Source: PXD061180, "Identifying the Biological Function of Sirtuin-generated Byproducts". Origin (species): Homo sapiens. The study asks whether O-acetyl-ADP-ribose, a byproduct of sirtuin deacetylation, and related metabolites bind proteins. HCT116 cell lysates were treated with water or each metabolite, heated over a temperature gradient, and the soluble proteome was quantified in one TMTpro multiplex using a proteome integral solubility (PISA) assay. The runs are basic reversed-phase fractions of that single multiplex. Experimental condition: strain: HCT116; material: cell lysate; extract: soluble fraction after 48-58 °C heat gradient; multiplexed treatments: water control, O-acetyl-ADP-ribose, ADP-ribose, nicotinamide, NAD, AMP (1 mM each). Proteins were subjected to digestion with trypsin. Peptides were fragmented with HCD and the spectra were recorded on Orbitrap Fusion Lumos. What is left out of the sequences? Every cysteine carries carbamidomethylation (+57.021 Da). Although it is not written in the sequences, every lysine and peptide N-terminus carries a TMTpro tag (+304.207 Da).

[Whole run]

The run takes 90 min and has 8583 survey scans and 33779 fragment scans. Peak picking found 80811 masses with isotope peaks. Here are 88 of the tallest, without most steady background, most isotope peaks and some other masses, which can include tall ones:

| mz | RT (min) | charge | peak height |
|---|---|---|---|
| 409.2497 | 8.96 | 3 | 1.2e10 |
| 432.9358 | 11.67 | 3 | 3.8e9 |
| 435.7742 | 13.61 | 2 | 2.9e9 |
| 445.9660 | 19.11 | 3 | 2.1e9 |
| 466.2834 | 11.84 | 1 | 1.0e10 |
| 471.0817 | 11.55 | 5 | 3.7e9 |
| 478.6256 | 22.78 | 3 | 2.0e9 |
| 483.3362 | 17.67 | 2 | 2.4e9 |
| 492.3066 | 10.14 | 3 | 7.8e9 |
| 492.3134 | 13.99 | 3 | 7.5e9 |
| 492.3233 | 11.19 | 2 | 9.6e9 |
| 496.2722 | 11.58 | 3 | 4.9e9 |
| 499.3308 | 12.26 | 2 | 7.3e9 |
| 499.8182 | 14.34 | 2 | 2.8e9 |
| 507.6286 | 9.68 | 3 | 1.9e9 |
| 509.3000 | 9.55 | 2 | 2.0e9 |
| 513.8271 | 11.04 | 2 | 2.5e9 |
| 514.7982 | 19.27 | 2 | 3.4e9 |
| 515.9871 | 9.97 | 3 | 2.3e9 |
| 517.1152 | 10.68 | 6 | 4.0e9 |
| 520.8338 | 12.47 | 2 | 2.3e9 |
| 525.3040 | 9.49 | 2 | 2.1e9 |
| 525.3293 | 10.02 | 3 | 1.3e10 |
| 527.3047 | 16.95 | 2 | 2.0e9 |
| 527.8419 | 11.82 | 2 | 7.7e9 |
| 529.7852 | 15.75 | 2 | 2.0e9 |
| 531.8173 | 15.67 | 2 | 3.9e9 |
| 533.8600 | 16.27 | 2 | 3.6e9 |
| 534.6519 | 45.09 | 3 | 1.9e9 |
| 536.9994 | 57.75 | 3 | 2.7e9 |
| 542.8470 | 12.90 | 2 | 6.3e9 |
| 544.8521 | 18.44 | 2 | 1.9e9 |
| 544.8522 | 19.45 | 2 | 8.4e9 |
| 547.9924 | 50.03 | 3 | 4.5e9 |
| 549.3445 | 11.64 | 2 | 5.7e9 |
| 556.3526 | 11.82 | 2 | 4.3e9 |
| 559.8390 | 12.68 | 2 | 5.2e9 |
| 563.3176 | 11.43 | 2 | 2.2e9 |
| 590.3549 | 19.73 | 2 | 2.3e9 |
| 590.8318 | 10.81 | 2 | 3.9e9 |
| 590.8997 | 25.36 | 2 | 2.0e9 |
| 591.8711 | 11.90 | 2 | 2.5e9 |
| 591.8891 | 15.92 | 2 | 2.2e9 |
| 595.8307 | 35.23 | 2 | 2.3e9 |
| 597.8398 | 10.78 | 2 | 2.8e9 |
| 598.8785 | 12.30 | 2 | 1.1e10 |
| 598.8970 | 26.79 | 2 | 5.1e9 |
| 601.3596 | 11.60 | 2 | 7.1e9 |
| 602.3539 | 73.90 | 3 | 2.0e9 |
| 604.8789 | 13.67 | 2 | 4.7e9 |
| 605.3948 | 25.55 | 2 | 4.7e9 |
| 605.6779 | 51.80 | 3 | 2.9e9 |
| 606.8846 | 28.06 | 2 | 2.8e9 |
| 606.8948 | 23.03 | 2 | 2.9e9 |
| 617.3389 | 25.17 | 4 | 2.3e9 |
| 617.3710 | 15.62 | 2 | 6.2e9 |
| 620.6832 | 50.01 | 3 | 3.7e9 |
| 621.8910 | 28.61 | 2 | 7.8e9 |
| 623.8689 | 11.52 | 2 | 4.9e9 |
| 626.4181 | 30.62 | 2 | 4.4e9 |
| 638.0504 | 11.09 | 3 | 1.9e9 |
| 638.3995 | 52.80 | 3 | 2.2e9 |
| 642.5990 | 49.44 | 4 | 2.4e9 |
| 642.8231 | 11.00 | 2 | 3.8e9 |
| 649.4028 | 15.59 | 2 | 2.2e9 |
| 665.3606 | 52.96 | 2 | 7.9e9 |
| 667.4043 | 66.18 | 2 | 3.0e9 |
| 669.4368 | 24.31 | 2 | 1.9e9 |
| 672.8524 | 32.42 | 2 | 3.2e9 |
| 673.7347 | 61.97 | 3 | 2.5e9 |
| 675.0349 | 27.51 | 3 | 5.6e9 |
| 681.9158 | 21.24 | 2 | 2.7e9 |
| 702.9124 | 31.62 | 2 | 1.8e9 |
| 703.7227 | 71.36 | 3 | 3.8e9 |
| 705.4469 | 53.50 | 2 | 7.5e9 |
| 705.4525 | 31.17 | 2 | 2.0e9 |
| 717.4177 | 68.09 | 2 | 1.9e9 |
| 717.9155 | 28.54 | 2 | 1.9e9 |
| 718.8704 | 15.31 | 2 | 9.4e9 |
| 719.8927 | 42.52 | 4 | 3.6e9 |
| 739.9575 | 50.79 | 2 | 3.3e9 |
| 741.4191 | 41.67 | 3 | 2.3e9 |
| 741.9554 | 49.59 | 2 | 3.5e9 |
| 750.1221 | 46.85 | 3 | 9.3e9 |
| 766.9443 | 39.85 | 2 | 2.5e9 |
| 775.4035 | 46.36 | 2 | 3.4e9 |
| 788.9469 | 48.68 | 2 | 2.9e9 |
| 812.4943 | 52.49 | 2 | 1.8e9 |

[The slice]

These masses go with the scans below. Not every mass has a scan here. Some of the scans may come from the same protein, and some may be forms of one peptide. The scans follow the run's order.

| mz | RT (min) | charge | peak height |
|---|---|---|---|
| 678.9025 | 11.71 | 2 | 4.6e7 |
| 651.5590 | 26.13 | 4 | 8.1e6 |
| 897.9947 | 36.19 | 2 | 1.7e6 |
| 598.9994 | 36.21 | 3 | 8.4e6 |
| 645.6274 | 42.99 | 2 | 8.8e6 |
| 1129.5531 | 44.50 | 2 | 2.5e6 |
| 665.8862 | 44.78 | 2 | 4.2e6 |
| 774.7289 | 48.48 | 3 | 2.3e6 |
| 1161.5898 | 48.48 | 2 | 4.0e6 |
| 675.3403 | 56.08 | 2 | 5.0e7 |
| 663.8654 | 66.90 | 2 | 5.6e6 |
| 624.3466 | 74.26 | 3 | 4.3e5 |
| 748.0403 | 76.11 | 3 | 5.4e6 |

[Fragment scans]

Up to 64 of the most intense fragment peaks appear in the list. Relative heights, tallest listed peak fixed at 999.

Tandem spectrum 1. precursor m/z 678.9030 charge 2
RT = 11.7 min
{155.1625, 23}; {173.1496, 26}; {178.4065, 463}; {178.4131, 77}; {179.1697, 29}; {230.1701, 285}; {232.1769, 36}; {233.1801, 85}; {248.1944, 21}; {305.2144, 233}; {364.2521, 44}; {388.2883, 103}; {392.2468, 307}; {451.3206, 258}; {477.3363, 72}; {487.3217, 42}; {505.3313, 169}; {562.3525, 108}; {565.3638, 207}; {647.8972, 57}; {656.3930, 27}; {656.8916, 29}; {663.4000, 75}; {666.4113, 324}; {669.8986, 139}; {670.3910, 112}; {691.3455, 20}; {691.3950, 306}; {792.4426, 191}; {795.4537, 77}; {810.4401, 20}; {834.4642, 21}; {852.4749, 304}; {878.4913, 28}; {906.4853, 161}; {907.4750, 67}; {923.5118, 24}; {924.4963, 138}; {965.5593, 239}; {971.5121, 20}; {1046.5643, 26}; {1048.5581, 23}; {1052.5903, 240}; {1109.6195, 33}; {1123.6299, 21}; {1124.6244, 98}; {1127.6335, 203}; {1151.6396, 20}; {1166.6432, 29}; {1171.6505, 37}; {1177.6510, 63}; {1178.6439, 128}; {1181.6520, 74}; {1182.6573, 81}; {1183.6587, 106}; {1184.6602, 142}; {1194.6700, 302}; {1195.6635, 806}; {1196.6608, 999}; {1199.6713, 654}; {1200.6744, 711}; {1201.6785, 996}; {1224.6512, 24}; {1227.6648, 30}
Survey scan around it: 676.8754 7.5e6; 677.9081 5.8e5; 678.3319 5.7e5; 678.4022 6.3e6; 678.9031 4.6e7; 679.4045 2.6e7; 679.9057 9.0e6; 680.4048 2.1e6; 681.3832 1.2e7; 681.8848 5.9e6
Fragment annotation: 451.3206 is y1 | 565.3638 is y2 | 666.4113 is y3 | 795.4537 is y4 | 852.4749 is y5 | 965.5593 is y6 | 392.2468 is b1 | 505.3313 is b2 | 562.3525 is b3 | 691.3950 is b4 | 792.4426 is b5 | 906.4853 is b6 | 834.4642 is y5-H2O | 487.3217 is b2-H2O | 364.2521 is a1 | 477.3363 is a2 | 663.4000 is a4 | 878.4913 is a6 | 669.8986 is parent-H2O++ | 670.3910 is parent-NH3++ | 305.2144 is whole tag
Top candidate: SLGETNK
Confidence in the match: 0.99

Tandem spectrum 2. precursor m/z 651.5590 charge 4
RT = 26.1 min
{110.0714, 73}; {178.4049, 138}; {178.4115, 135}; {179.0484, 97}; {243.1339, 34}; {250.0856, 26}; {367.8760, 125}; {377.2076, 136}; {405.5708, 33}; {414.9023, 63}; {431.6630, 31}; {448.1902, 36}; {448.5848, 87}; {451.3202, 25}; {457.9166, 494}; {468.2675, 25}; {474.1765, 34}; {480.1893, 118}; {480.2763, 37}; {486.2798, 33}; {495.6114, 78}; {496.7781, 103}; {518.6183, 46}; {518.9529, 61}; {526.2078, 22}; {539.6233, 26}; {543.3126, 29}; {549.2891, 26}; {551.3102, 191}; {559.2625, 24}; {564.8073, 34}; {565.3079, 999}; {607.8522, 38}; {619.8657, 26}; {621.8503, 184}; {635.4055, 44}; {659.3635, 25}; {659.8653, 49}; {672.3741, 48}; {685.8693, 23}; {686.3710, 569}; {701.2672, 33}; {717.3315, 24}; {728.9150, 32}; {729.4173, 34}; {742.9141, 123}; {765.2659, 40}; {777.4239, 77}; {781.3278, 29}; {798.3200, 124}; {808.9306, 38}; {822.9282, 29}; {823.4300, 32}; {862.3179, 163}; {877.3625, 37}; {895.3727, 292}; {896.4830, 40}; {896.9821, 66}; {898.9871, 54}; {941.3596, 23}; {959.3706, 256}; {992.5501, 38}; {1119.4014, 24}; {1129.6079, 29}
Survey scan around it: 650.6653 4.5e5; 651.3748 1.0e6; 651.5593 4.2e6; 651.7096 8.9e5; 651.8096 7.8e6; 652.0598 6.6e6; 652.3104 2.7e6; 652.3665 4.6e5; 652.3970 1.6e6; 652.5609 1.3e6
Fragment annotation: 179.0484 is y1 | 250.0856 is y2 | 474.1765 is y4 | 765.2659 is y7 | 862.3179 is y8 | 431.6630 is y8++ | 959.3706 is y9 | 480.1893 is y9++ | 1119.4014 is y10 | 468.2675 is b5++ | 992.5501 is b6 | 496.7781 is b6++ | 1129.6079 is b7 | 565.3079 is b7++ | 377.2076 is b7+++ | 621.8503 is b8++ | 414.9023 is b8+++ | 686.3710 is b9++ | 457.9166 is b9+++ | 742.9141 is b10++ | 495.6114 is b10+++ | 822.9282 is b11++ | 701.2672 is y7-CH4SO | 798.3200 is y8-CH4SO | 895.3727 is y9-CH4SO | 941.3596 is y9-H2O | 448.1902 is y9-CH4SO++ | 243.1339 is IE internal | 526.2078 is PGM(+15.99)SH internal | 110.0714 is H immonium | 823.4300 is b11++ iso1
Top candidate: RPTFEGHIEICPPGM(+15.99)SHSAC
Confidence in the match: 0.95

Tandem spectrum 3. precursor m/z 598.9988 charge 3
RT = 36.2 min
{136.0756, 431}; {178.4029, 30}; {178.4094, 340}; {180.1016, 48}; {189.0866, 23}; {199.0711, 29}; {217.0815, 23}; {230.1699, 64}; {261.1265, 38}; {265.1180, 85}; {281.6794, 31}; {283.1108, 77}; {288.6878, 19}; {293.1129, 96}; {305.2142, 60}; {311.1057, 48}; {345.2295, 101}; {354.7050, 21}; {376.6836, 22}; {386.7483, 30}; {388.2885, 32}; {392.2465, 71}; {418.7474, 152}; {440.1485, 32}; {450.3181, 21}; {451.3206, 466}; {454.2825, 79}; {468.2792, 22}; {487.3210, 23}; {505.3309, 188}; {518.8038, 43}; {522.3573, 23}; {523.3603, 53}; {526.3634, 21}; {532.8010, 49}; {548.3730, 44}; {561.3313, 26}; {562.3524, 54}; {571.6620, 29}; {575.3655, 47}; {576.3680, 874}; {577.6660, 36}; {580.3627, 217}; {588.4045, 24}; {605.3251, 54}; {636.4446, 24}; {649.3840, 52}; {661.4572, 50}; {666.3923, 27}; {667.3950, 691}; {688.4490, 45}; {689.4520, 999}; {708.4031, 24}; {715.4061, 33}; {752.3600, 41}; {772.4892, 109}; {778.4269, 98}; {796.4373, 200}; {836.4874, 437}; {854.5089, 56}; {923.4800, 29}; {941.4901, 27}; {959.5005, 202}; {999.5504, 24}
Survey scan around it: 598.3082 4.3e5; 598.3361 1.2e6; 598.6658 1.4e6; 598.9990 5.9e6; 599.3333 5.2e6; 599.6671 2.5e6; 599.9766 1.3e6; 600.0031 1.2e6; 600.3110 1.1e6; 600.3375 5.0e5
Fragment annotation: 451.3206 is y1 | 580.3627 is y2 | 667.3950 is y3 | 796.4373 is y4 | 959.5005 is y5 | 392.2465 is b1 | 505.3309 is b2 | 576.3680 is b3 | 689.4520 is b4 | 836.4874 is b5 | 999.5504 is b6 | 562.3524 is y2-H2O | 281.6794 is y2-H2O++ | 649.3840 is y3-H2O | 778.4269 is y4-H2O | 941.4901 is y5-H2O | 487.3210 is b2-H2O | 772.4892 is b5-CH4SO | 548.3730 is a3 | 661.4572 is a4 | 577.6660 is parent-CH4SO+++ | 189.0866 is ES-CO internal | 199.0711 is ES-H2O internal | 217.0815 is ES internal | 261.1265 is LM(+15.99) internal | 265.1180 is YE-CO internal | 283.1108 is M(+15.99)Y-CO internal | 293.1129 is YE internal | 311.1057 is M(+15.99)Y internal | 440.1485 is M(+15.99)YE internal | 136.0756 is Y immonium | 305.2142 is whole tag
Top candidate: SLALM(+15.99)YESEK
Confidence in the match: 0.99

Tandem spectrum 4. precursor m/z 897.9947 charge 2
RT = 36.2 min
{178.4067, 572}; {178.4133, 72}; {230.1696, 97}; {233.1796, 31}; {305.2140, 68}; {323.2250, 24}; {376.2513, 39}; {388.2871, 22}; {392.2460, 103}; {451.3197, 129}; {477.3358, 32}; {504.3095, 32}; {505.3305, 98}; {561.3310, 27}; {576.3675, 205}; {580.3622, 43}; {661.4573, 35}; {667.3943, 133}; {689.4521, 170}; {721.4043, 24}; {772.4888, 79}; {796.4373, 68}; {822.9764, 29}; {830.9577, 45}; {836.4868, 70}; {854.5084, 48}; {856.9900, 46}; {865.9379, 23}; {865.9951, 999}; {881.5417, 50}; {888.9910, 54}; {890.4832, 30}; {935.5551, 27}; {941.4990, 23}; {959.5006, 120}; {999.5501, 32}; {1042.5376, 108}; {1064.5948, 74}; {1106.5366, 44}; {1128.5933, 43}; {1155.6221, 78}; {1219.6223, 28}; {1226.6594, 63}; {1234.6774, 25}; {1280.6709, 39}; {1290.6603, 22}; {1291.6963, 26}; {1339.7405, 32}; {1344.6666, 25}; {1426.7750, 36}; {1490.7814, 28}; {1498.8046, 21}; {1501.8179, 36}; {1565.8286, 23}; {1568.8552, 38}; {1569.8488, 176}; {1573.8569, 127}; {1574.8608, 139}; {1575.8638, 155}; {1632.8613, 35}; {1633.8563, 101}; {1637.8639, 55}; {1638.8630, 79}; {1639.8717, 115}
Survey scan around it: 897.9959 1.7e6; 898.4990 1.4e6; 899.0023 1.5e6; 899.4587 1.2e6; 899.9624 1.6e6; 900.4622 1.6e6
The same neutral mass as scan 3, in a different charge state and at about the same time. The peaks in common include scan 3's b4, b5, b6, y1, y2, y3, y4 and y5.
Fragment annotation: 451.3197 is y1 | 580.3622 is y2 | 667.3943 is y3 | 796.4373 is y4 | 959.5006 is y5 | 1106.5366 is y6 | 1219.6223 is y7 | 1290.6603 is y8 | 392.2460 is b1 | 505.3305 is b2 | 576.3675 is b3 | 689.4521 is b4 | 836.4868 is b5 | 999.5501 is b6 | 1128.5933 is b7 | 1344.6666 is b9 | 1042.5376 is y6-CH4SO | 1155.6221 is y7-CH4SO | 1226.6594 is y8-CH4SO | 1339.7405 is y9-CH4SO | 772.4888 is b5-CH4SO | 935.5551 is b6-CH4SO | 1064.5948 is b7-CH4SO | 1280.6709 is b9-CH4SO | 477.3358 is a2 | 661.4573 is a4 | 865.9951 is parent-CH4SO++ | 888.9910 is parent-H2O++ | 305.2140 is whole tag
Top candidate: SLALM(+15.99)YESEK
Confidence in the match: 0.99
Likely also present: AQGPGPEPTLGPLTR (2+, m/z 898.01): 504.3095 is b2 | 561.3310 is b3 | 854.5084 is y8 | 941.4990 is b7 | 1234.6774 is y12 | 1291.6963 is y13

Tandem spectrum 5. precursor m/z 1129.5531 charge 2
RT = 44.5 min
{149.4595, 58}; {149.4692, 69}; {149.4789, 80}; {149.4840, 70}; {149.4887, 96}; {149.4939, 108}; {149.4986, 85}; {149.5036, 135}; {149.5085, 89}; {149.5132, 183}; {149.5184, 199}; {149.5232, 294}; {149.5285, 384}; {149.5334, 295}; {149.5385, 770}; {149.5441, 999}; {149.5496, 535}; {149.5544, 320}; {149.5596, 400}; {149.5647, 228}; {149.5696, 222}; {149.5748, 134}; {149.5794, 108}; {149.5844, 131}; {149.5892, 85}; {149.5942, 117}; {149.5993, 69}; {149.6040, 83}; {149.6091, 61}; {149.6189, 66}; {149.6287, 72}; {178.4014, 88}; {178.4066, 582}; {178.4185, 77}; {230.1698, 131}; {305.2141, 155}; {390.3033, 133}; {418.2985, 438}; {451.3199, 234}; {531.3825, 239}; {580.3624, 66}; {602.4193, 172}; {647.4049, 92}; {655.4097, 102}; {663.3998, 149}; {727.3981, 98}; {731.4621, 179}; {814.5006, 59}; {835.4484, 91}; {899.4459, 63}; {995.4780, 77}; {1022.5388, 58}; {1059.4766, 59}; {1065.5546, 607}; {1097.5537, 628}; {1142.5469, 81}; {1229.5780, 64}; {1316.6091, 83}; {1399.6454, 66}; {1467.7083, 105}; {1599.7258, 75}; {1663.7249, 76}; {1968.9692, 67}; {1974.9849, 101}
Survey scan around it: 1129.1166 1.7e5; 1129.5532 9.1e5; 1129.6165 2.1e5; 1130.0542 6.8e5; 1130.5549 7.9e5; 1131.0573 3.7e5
Fragment annotation: 451.3199 is y1 | 580.3624 is y2 | 727.3981 is y3 | 899.4459 is y5 | 1059.4766 is y6 | 418.2985 is b1 | 531.3825 is b2 | 602.4193 is b3 | 731.4621 is b4 | 663.3998 is y3-CH4SO | 835.4484 is y5-CH4SO | 995.4780 is y6-CH4SO | 1142.5469 is y7-CH4SO | 1229.5780 is y8-CH4SO | 1316.6091 is y9-CH4SO | 1663.7249 is y12-CH4SO | 814.5006 is b5-CH4SO | 1467.7083 is b11-CH4SO | 390.3033 is a1 | 1097.5537 is parent-CH4SO++ | 305.2141 is whole tag
Top candidate: LLAEM(+15.99)SSFCGDM(+15.99)EK
Confidence in the match: 0.90

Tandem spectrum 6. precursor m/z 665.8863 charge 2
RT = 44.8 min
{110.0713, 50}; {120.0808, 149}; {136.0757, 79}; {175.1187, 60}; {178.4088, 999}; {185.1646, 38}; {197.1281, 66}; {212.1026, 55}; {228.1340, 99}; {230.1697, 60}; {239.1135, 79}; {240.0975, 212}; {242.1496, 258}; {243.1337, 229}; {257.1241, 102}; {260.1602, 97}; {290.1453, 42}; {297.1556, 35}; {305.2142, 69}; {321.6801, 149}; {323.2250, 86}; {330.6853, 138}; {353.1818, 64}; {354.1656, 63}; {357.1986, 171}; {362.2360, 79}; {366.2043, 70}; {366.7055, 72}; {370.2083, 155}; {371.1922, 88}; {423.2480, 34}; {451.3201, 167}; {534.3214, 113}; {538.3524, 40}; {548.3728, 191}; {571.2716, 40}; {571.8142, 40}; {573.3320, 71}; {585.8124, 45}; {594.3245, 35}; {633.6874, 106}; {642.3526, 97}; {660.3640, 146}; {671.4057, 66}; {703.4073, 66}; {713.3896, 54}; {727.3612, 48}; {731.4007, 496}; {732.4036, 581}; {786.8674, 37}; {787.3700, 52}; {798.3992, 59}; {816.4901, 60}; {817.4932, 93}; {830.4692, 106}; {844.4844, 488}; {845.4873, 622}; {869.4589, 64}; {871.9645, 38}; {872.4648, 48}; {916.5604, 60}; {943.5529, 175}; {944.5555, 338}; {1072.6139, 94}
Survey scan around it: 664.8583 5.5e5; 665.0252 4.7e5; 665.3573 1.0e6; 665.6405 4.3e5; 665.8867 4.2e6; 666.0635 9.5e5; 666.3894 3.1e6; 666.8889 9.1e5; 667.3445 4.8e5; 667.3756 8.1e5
Fragment annotation: 260.1602 is y2 | 671.4057 is y6 | 362.2360 is b1 | 573.3320 is b3 | 660.3640 is b4 | 731.4007 is b5 | 844.4844 is b6 | 943.5529 is b7 | 242.1496 is y2-H2O | 243.1337 is y2-NH3 | 370.2083 is y3-H2O | 371.1922 is y3-NH3 | 642.3526 is b4-H2O | 713.3896 is b5-H2O | 703.4073 is a5 | 816.4901 is a6 | 305.2142 is whole tag
Top candidate: GPNSALVQQL
Confidence in the match: 0.99

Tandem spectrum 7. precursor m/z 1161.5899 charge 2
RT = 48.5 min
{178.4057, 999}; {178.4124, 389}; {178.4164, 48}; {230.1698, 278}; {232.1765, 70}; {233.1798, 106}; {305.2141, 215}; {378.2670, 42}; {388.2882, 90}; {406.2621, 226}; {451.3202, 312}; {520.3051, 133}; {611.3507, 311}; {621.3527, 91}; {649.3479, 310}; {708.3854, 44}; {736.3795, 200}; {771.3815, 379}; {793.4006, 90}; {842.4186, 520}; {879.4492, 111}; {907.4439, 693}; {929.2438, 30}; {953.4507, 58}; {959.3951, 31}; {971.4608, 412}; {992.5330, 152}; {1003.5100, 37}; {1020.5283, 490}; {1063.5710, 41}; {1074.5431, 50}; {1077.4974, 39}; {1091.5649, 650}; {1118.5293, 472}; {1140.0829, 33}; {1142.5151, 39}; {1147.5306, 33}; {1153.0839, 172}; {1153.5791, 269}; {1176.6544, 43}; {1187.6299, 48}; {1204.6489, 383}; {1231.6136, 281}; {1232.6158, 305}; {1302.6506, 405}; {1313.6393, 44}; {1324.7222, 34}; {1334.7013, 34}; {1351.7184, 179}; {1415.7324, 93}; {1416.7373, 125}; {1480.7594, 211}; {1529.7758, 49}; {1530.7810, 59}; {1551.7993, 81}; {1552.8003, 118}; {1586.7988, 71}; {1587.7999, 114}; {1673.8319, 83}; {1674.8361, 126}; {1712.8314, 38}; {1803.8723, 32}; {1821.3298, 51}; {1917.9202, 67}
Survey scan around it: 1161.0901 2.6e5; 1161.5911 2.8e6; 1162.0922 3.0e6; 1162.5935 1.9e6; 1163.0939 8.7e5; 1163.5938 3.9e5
Fragment annotation: 451.3202 is y1 | 611.3507 is y2 | 771.3815 is y3 | 842.4186 is y4 | 971.4608 is y5 | 1118.5293 is y6 | 1231.6136 is y7 | 1302.6506 is y8 | 1415.7324 is y9 | 1529.7758 is y10 | 1586.7988 is y11 | 1673.8319 is y12 | 406.2621 is b1 | 520.3051 is b2 | 649.3479 is b3 | 736.3795 is b4 | 793.4006 is b5 | 907.4439 is b6 | 1020.5283 is b7 | 1091.5649 is b8 | 1204.6489 is b9 | 1351.7184 is b10 | 1480.7594 is b11 | 1551.7993 is b12 | 953.4507 is y5-H2O | 1003.5100 is b7-NH3 | 1074.5431 is b8-NH3 | 1187.6299 is b9-NH3 | 1334.7013 is b10-NH3 | 378.2670 is a1 | 621.3527 is a3 | 708.3854 is a4 | 879.4492 is a6 | 992.5330 is a7 | 1063.5710 is a8 | 1176.6544 is a9 | 1153.0839 is parent-NH3++ | 305.2141 is whole tag | 1153.5791 is parent-NH3++ iso1 | 1232.6158 is y7 iso1 | 1416.7373 is y9 iso1 | 1530.7810 is y10 iso1 | 1552.8003 is b12 iso1 | 1587.7999 is y11 iso1 | 1674.8361 is y12 iso1
Top candidate: TNESGNIALFEACCK
Confidence in the match: 0.99

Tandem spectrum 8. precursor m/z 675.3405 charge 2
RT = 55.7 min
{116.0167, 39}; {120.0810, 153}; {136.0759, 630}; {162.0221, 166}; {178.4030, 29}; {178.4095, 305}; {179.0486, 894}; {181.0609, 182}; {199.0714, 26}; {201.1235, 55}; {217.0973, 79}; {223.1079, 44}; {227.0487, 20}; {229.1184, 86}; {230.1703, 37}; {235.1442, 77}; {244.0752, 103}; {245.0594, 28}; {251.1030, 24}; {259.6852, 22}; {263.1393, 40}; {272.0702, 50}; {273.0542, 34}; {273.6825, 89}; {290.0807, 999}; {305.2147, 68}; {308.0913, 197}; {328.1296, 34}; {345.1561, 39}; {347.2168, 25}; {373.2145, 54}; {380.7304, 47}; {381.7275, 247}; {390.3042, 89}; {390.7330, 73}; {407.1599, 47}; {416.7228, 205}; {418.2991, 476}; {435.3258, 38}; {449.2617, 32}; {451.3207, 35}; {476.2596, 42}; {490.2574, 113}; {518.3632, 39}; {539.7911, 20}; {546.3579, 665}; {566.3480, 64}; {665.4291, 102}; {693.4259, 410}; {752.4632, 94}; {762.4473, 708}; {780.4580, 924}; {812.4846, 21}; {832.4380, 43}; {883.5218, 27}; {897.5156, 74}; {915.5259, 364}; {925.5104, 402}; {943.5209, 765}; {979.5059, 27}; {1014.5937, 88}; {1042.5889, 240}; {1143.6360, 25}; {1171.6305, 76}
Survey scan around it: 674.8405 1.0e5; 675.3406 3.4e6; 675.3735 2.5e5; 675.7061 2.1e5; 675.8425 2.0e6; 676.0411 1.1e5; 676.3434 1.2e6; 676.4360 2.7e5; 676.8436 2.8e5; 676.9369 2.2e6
Fragment annotation: 179.0486 is y1 | 308.0913 is y2 | 407.1599 is y3 | 418.2991 is b1 | 546.3579 is b2 | 693.4259 is b3 | 780.4580 is b4 | 943.5209 is b5 | 1042.5889 is b6 | 1171.6305 is b7 | 290.0807 is y2-H2O | 762.4473 is b4-H2O | 925.5104 is b5-H2O | 390.3042 is a1 | 518.3632 is a2 | 665.4291 is a3 | 752.4632 is a4 | 915.5259 is a5 | 1014.5937 is a6 | 1143.6360 is a7 | 201.1235 is VE-CO internal | 223.1079 is SY-CO internal | 229.1184 is VE internal | 235.1442 is YV-CO internal | 251.1030 is SY internal | 263.1393 is YV internal | 120.0810 is F immonium | 136.0759 is Y immonium | 305.2147 is whole tag
Top candidate: LQFSYVEC
Confidence in the match: 0.99

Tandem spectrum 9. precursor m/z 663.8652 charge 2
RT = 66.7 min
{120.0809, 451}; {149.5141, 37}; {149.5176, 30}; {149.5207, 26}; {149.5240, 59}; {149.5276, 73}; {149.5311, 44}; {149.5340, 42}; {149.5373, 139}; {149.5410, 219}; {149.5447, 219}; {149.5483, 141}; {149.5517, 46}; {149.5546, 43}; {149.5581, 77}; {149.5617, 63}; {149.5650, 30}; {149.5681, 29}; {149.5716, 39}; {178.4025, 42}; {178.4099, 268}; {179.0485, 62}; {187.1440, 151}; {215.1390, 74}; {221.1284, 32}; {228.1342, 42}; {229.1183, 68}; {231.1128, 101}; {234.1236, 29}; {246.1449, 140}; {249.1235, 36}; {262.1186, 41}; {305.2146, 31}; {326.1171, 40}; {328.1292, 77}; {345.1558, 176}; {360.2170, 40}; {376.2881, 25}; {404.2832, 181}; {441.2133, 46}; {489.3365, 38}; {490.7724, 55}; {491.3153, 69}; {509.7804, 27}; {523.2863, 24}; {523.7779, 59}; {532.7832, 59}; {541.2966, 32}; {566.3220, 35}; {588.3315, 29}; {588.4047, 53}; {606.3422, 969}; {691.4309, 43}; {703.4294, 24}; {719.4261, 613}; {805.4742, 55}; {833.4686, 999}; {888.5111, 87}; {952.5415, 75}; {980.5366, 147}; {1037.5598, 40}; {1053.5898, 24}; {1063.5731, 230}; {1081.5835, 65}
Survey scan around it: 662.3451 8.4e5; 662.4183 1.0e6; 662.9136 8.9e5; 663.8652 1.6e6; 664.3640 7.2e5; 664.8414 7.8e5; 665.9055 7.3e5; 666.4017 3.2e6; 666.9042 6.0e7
Fragment annotation: 246.1449 is y2 | 404.2832 is b1 | 491.3153 is b2 | 606.3422 is b3 | 719.4261 is b4 | 833.4686 is b5 | 980.5366 is b6 | 1081.5835 is b7 | 228.1342 is y2-H2O | 229.1183 is y2-NH3 | 588.3315 is b3-H2O | 1063.5731 is b7-H2O | 376.2881 is a1 | 691.4309 is a4 | 805.4742 is a5 | 952.5415 is a6 | 1053.5898 is a7 | 187.1440 is TL-CO internal | 215.1390 is TL internal | 221.1284 is FT-CO internal | 231.1128 is FT-H2O internal | 234.1236 is NF-CO internal | 249.1235 is FT internal | 262.1186 is NF internal | 120.0809 is F immonium | 305.2146 is whole tag
Top candidate: VSDINFTLN
Confidence in the match: 0.99

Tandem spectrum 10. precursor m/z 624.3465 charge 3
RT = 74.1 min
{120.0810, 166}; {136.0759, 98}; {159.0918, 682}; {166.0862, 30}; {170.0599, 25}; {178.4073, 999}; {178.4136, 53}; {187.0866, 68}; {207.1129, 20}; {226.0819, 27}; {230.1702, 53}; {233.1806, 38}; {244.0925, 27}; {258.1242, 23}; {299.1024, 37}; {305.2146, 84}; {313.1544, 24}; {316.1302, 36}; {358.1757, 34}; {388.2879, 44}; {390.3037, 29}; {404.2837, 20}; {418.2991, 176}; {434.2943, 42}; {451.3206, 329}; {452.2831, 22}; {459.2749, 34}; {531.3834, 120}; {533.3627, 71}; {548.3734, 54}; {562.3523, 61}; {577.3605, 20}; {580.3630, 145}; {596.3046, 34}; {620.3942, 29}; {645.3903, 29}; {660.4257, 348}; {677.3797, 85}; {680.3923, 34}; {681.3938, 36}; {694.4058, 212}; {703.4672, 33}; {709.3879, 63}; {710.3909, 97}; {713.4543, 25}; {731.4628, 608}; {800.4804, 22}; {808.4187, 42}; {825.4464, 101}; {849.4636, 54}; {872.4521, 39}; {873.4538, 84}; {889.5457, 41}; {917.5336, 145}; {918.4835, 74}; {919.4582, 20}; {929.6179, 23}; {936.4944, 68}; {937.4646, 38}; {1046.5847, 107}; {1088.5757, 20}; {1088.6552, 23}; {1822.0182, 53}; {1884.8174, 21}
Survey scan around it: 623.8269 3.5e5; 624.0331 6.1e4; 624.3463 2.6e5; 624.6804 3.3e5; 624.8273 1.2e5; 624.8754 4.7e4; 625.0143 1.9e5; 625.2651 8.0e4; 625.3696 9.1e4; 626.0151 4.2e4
Fragment annotation: 451.3206 is y1 | 580.3630 is y2 | 694.4058 is y3 | 825.4464 is y4 | 418.2991 is b1 | 531.3834 is b2 | 660.4257 is b3 | 731.4628 is b4 | 917.5336 is b5 | 1046.5847 is b6 | 434.2943 is y1-NH3 | 562.3523 is y2-H2O | 677.3797 is y3-NH3 | 808.4187 is y4-NH3 | 937.4646 is y5-NH3 | 713.4543 is b4-H2O | 390.3037 is a1 | 703.4672 is a4 | 889.5457 is a5 | 226.0819 is NE-H2O internal | 244.0925 is NE internal | 258.1242 is AW internal | 316.1302 is WE internal | 159.0918 is W immonium | 305.2146 is whole tag
Top candidate: ILEAWEMNEK
Confidence in the match: 0.99

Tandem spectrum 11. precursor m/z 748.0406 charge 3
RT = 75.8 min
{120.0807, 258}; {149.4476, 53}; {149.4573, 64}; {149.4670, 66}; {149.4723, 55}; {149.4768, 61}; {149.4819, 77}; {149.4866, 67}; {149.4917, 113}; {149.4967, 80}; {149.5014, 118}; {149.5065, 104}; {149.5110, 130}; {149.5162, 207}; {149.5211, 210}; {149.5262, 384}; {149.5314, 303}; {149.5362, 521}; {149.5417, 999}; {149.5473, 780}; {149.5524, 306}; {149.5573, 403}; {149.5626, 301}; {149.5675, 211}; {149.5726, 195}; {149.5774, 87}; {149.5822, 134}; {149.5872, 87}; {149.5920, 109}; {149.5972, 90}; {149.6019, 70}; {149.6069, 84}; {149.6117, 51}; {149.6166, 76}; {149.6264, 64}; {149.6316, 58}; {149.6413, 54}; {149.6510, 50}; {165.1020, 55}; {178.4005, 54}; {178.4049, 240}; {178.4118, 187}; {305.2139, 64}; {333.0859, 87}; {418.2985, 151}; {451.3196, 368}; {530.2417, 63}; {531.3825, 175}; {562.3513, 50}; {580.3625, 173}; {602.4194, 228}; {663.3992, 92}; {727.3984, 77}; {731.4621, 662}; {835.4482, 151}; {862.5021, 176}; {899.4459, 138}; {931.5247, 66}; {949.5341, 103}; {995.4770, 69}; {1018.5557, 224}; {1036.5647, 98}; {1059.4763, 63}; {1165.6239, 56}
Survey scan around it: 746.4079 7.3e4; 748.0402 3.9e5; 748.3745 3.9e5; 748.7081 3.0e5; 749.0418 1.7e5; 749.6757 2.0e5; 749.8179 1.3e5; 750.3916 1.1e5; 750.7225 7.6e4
Compared with scan 5, the neutral mass is about 15.99 Da lighter. Shared peaks include that scan's b2, b3, b4, y1, y2, y3, y5 and y6.
Fragment annotation: 451.3196 is y1 | 580.3625 is y2 | 727.3984 is y3 | 899.4459 is y5 | 1059.4763 is y6 | 530.2417 is y6++ | 418.2985 is b1 | 531.3825 is b2 | 602.4194 is b3 | 731.4621 is b4 | 862.5021 is b5 | 949.5341 is b6 | 1036.5647 is b7 | 562.3513 is y2-H2O | 663.3992 is y3-CH4SO | 835.4482 is y5-CH4SO | 995.4770 is y6-CH4SO | 931.5247 is b6-H2O | 1018.5557 is b7-H2O | 1165.6239 is b8-H2O | 333.0859 is CGD internal | 120.0807 is F immonium | 305.2139 is whole tag
Top candidate: LLAEMSSFCGDM(+15.99)EK
Confidence in the match: 0.99

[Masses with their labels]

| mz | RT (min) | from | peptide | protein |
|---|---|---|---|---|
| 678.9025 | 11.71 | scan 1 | SLGETNK | PPP6R3 |
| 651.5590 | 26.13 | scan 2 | RPTFEGHIEICPPGM(+15.99)SHSAC | PPP6R3 |
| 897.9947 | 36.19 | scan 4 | SLALM(+15.99)YESEK | SNAP29 |
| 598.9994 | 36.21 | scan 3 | SLALM(+15.99)YESEK | SNAP29 |
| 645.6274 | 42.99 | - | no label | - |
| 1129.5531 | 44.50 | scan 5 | LLAEM(+15.99)SSFCGDM(+15.99)EK | API5 |
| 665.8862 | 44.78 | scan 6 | GPNSALVQQL | PPP6R3 |
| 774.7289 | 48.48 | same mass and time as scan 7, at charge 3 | TNESGNIALFEACCK | PPP6R3 |
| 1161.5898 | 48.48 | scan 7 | TNESGNIALFEACCK | PPP6R3 |
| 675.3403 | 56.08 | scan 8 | LQFSYVEC | API5 |
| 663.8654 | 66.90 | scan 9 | VSDINFTLN | PPP6R3 |
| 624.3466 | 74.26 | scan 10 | ILEAWEMNEK | PPP6R3 |
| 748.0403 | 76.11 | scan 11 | LLAEMSSFCGDM(+15.99)EK | API5 |

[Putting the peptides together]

- Scans 1, 2, 6, 7, 9 and 10: 6 peptides of Serine/threonine-protein phosphatase 6 regulatory subunit 3 (PPP6R3, Q5H9R7). These scans cover residues 280-299, 437-446, 475-484, 503-509 and 583-606 of its 873 residues.
- Scans 5, 8 and 11: 2 peptides of Apoptosis inhibitor 5 (API5, Q9BZZ5). These scans cover residues 289-302 and 338-345 of its 524 residues.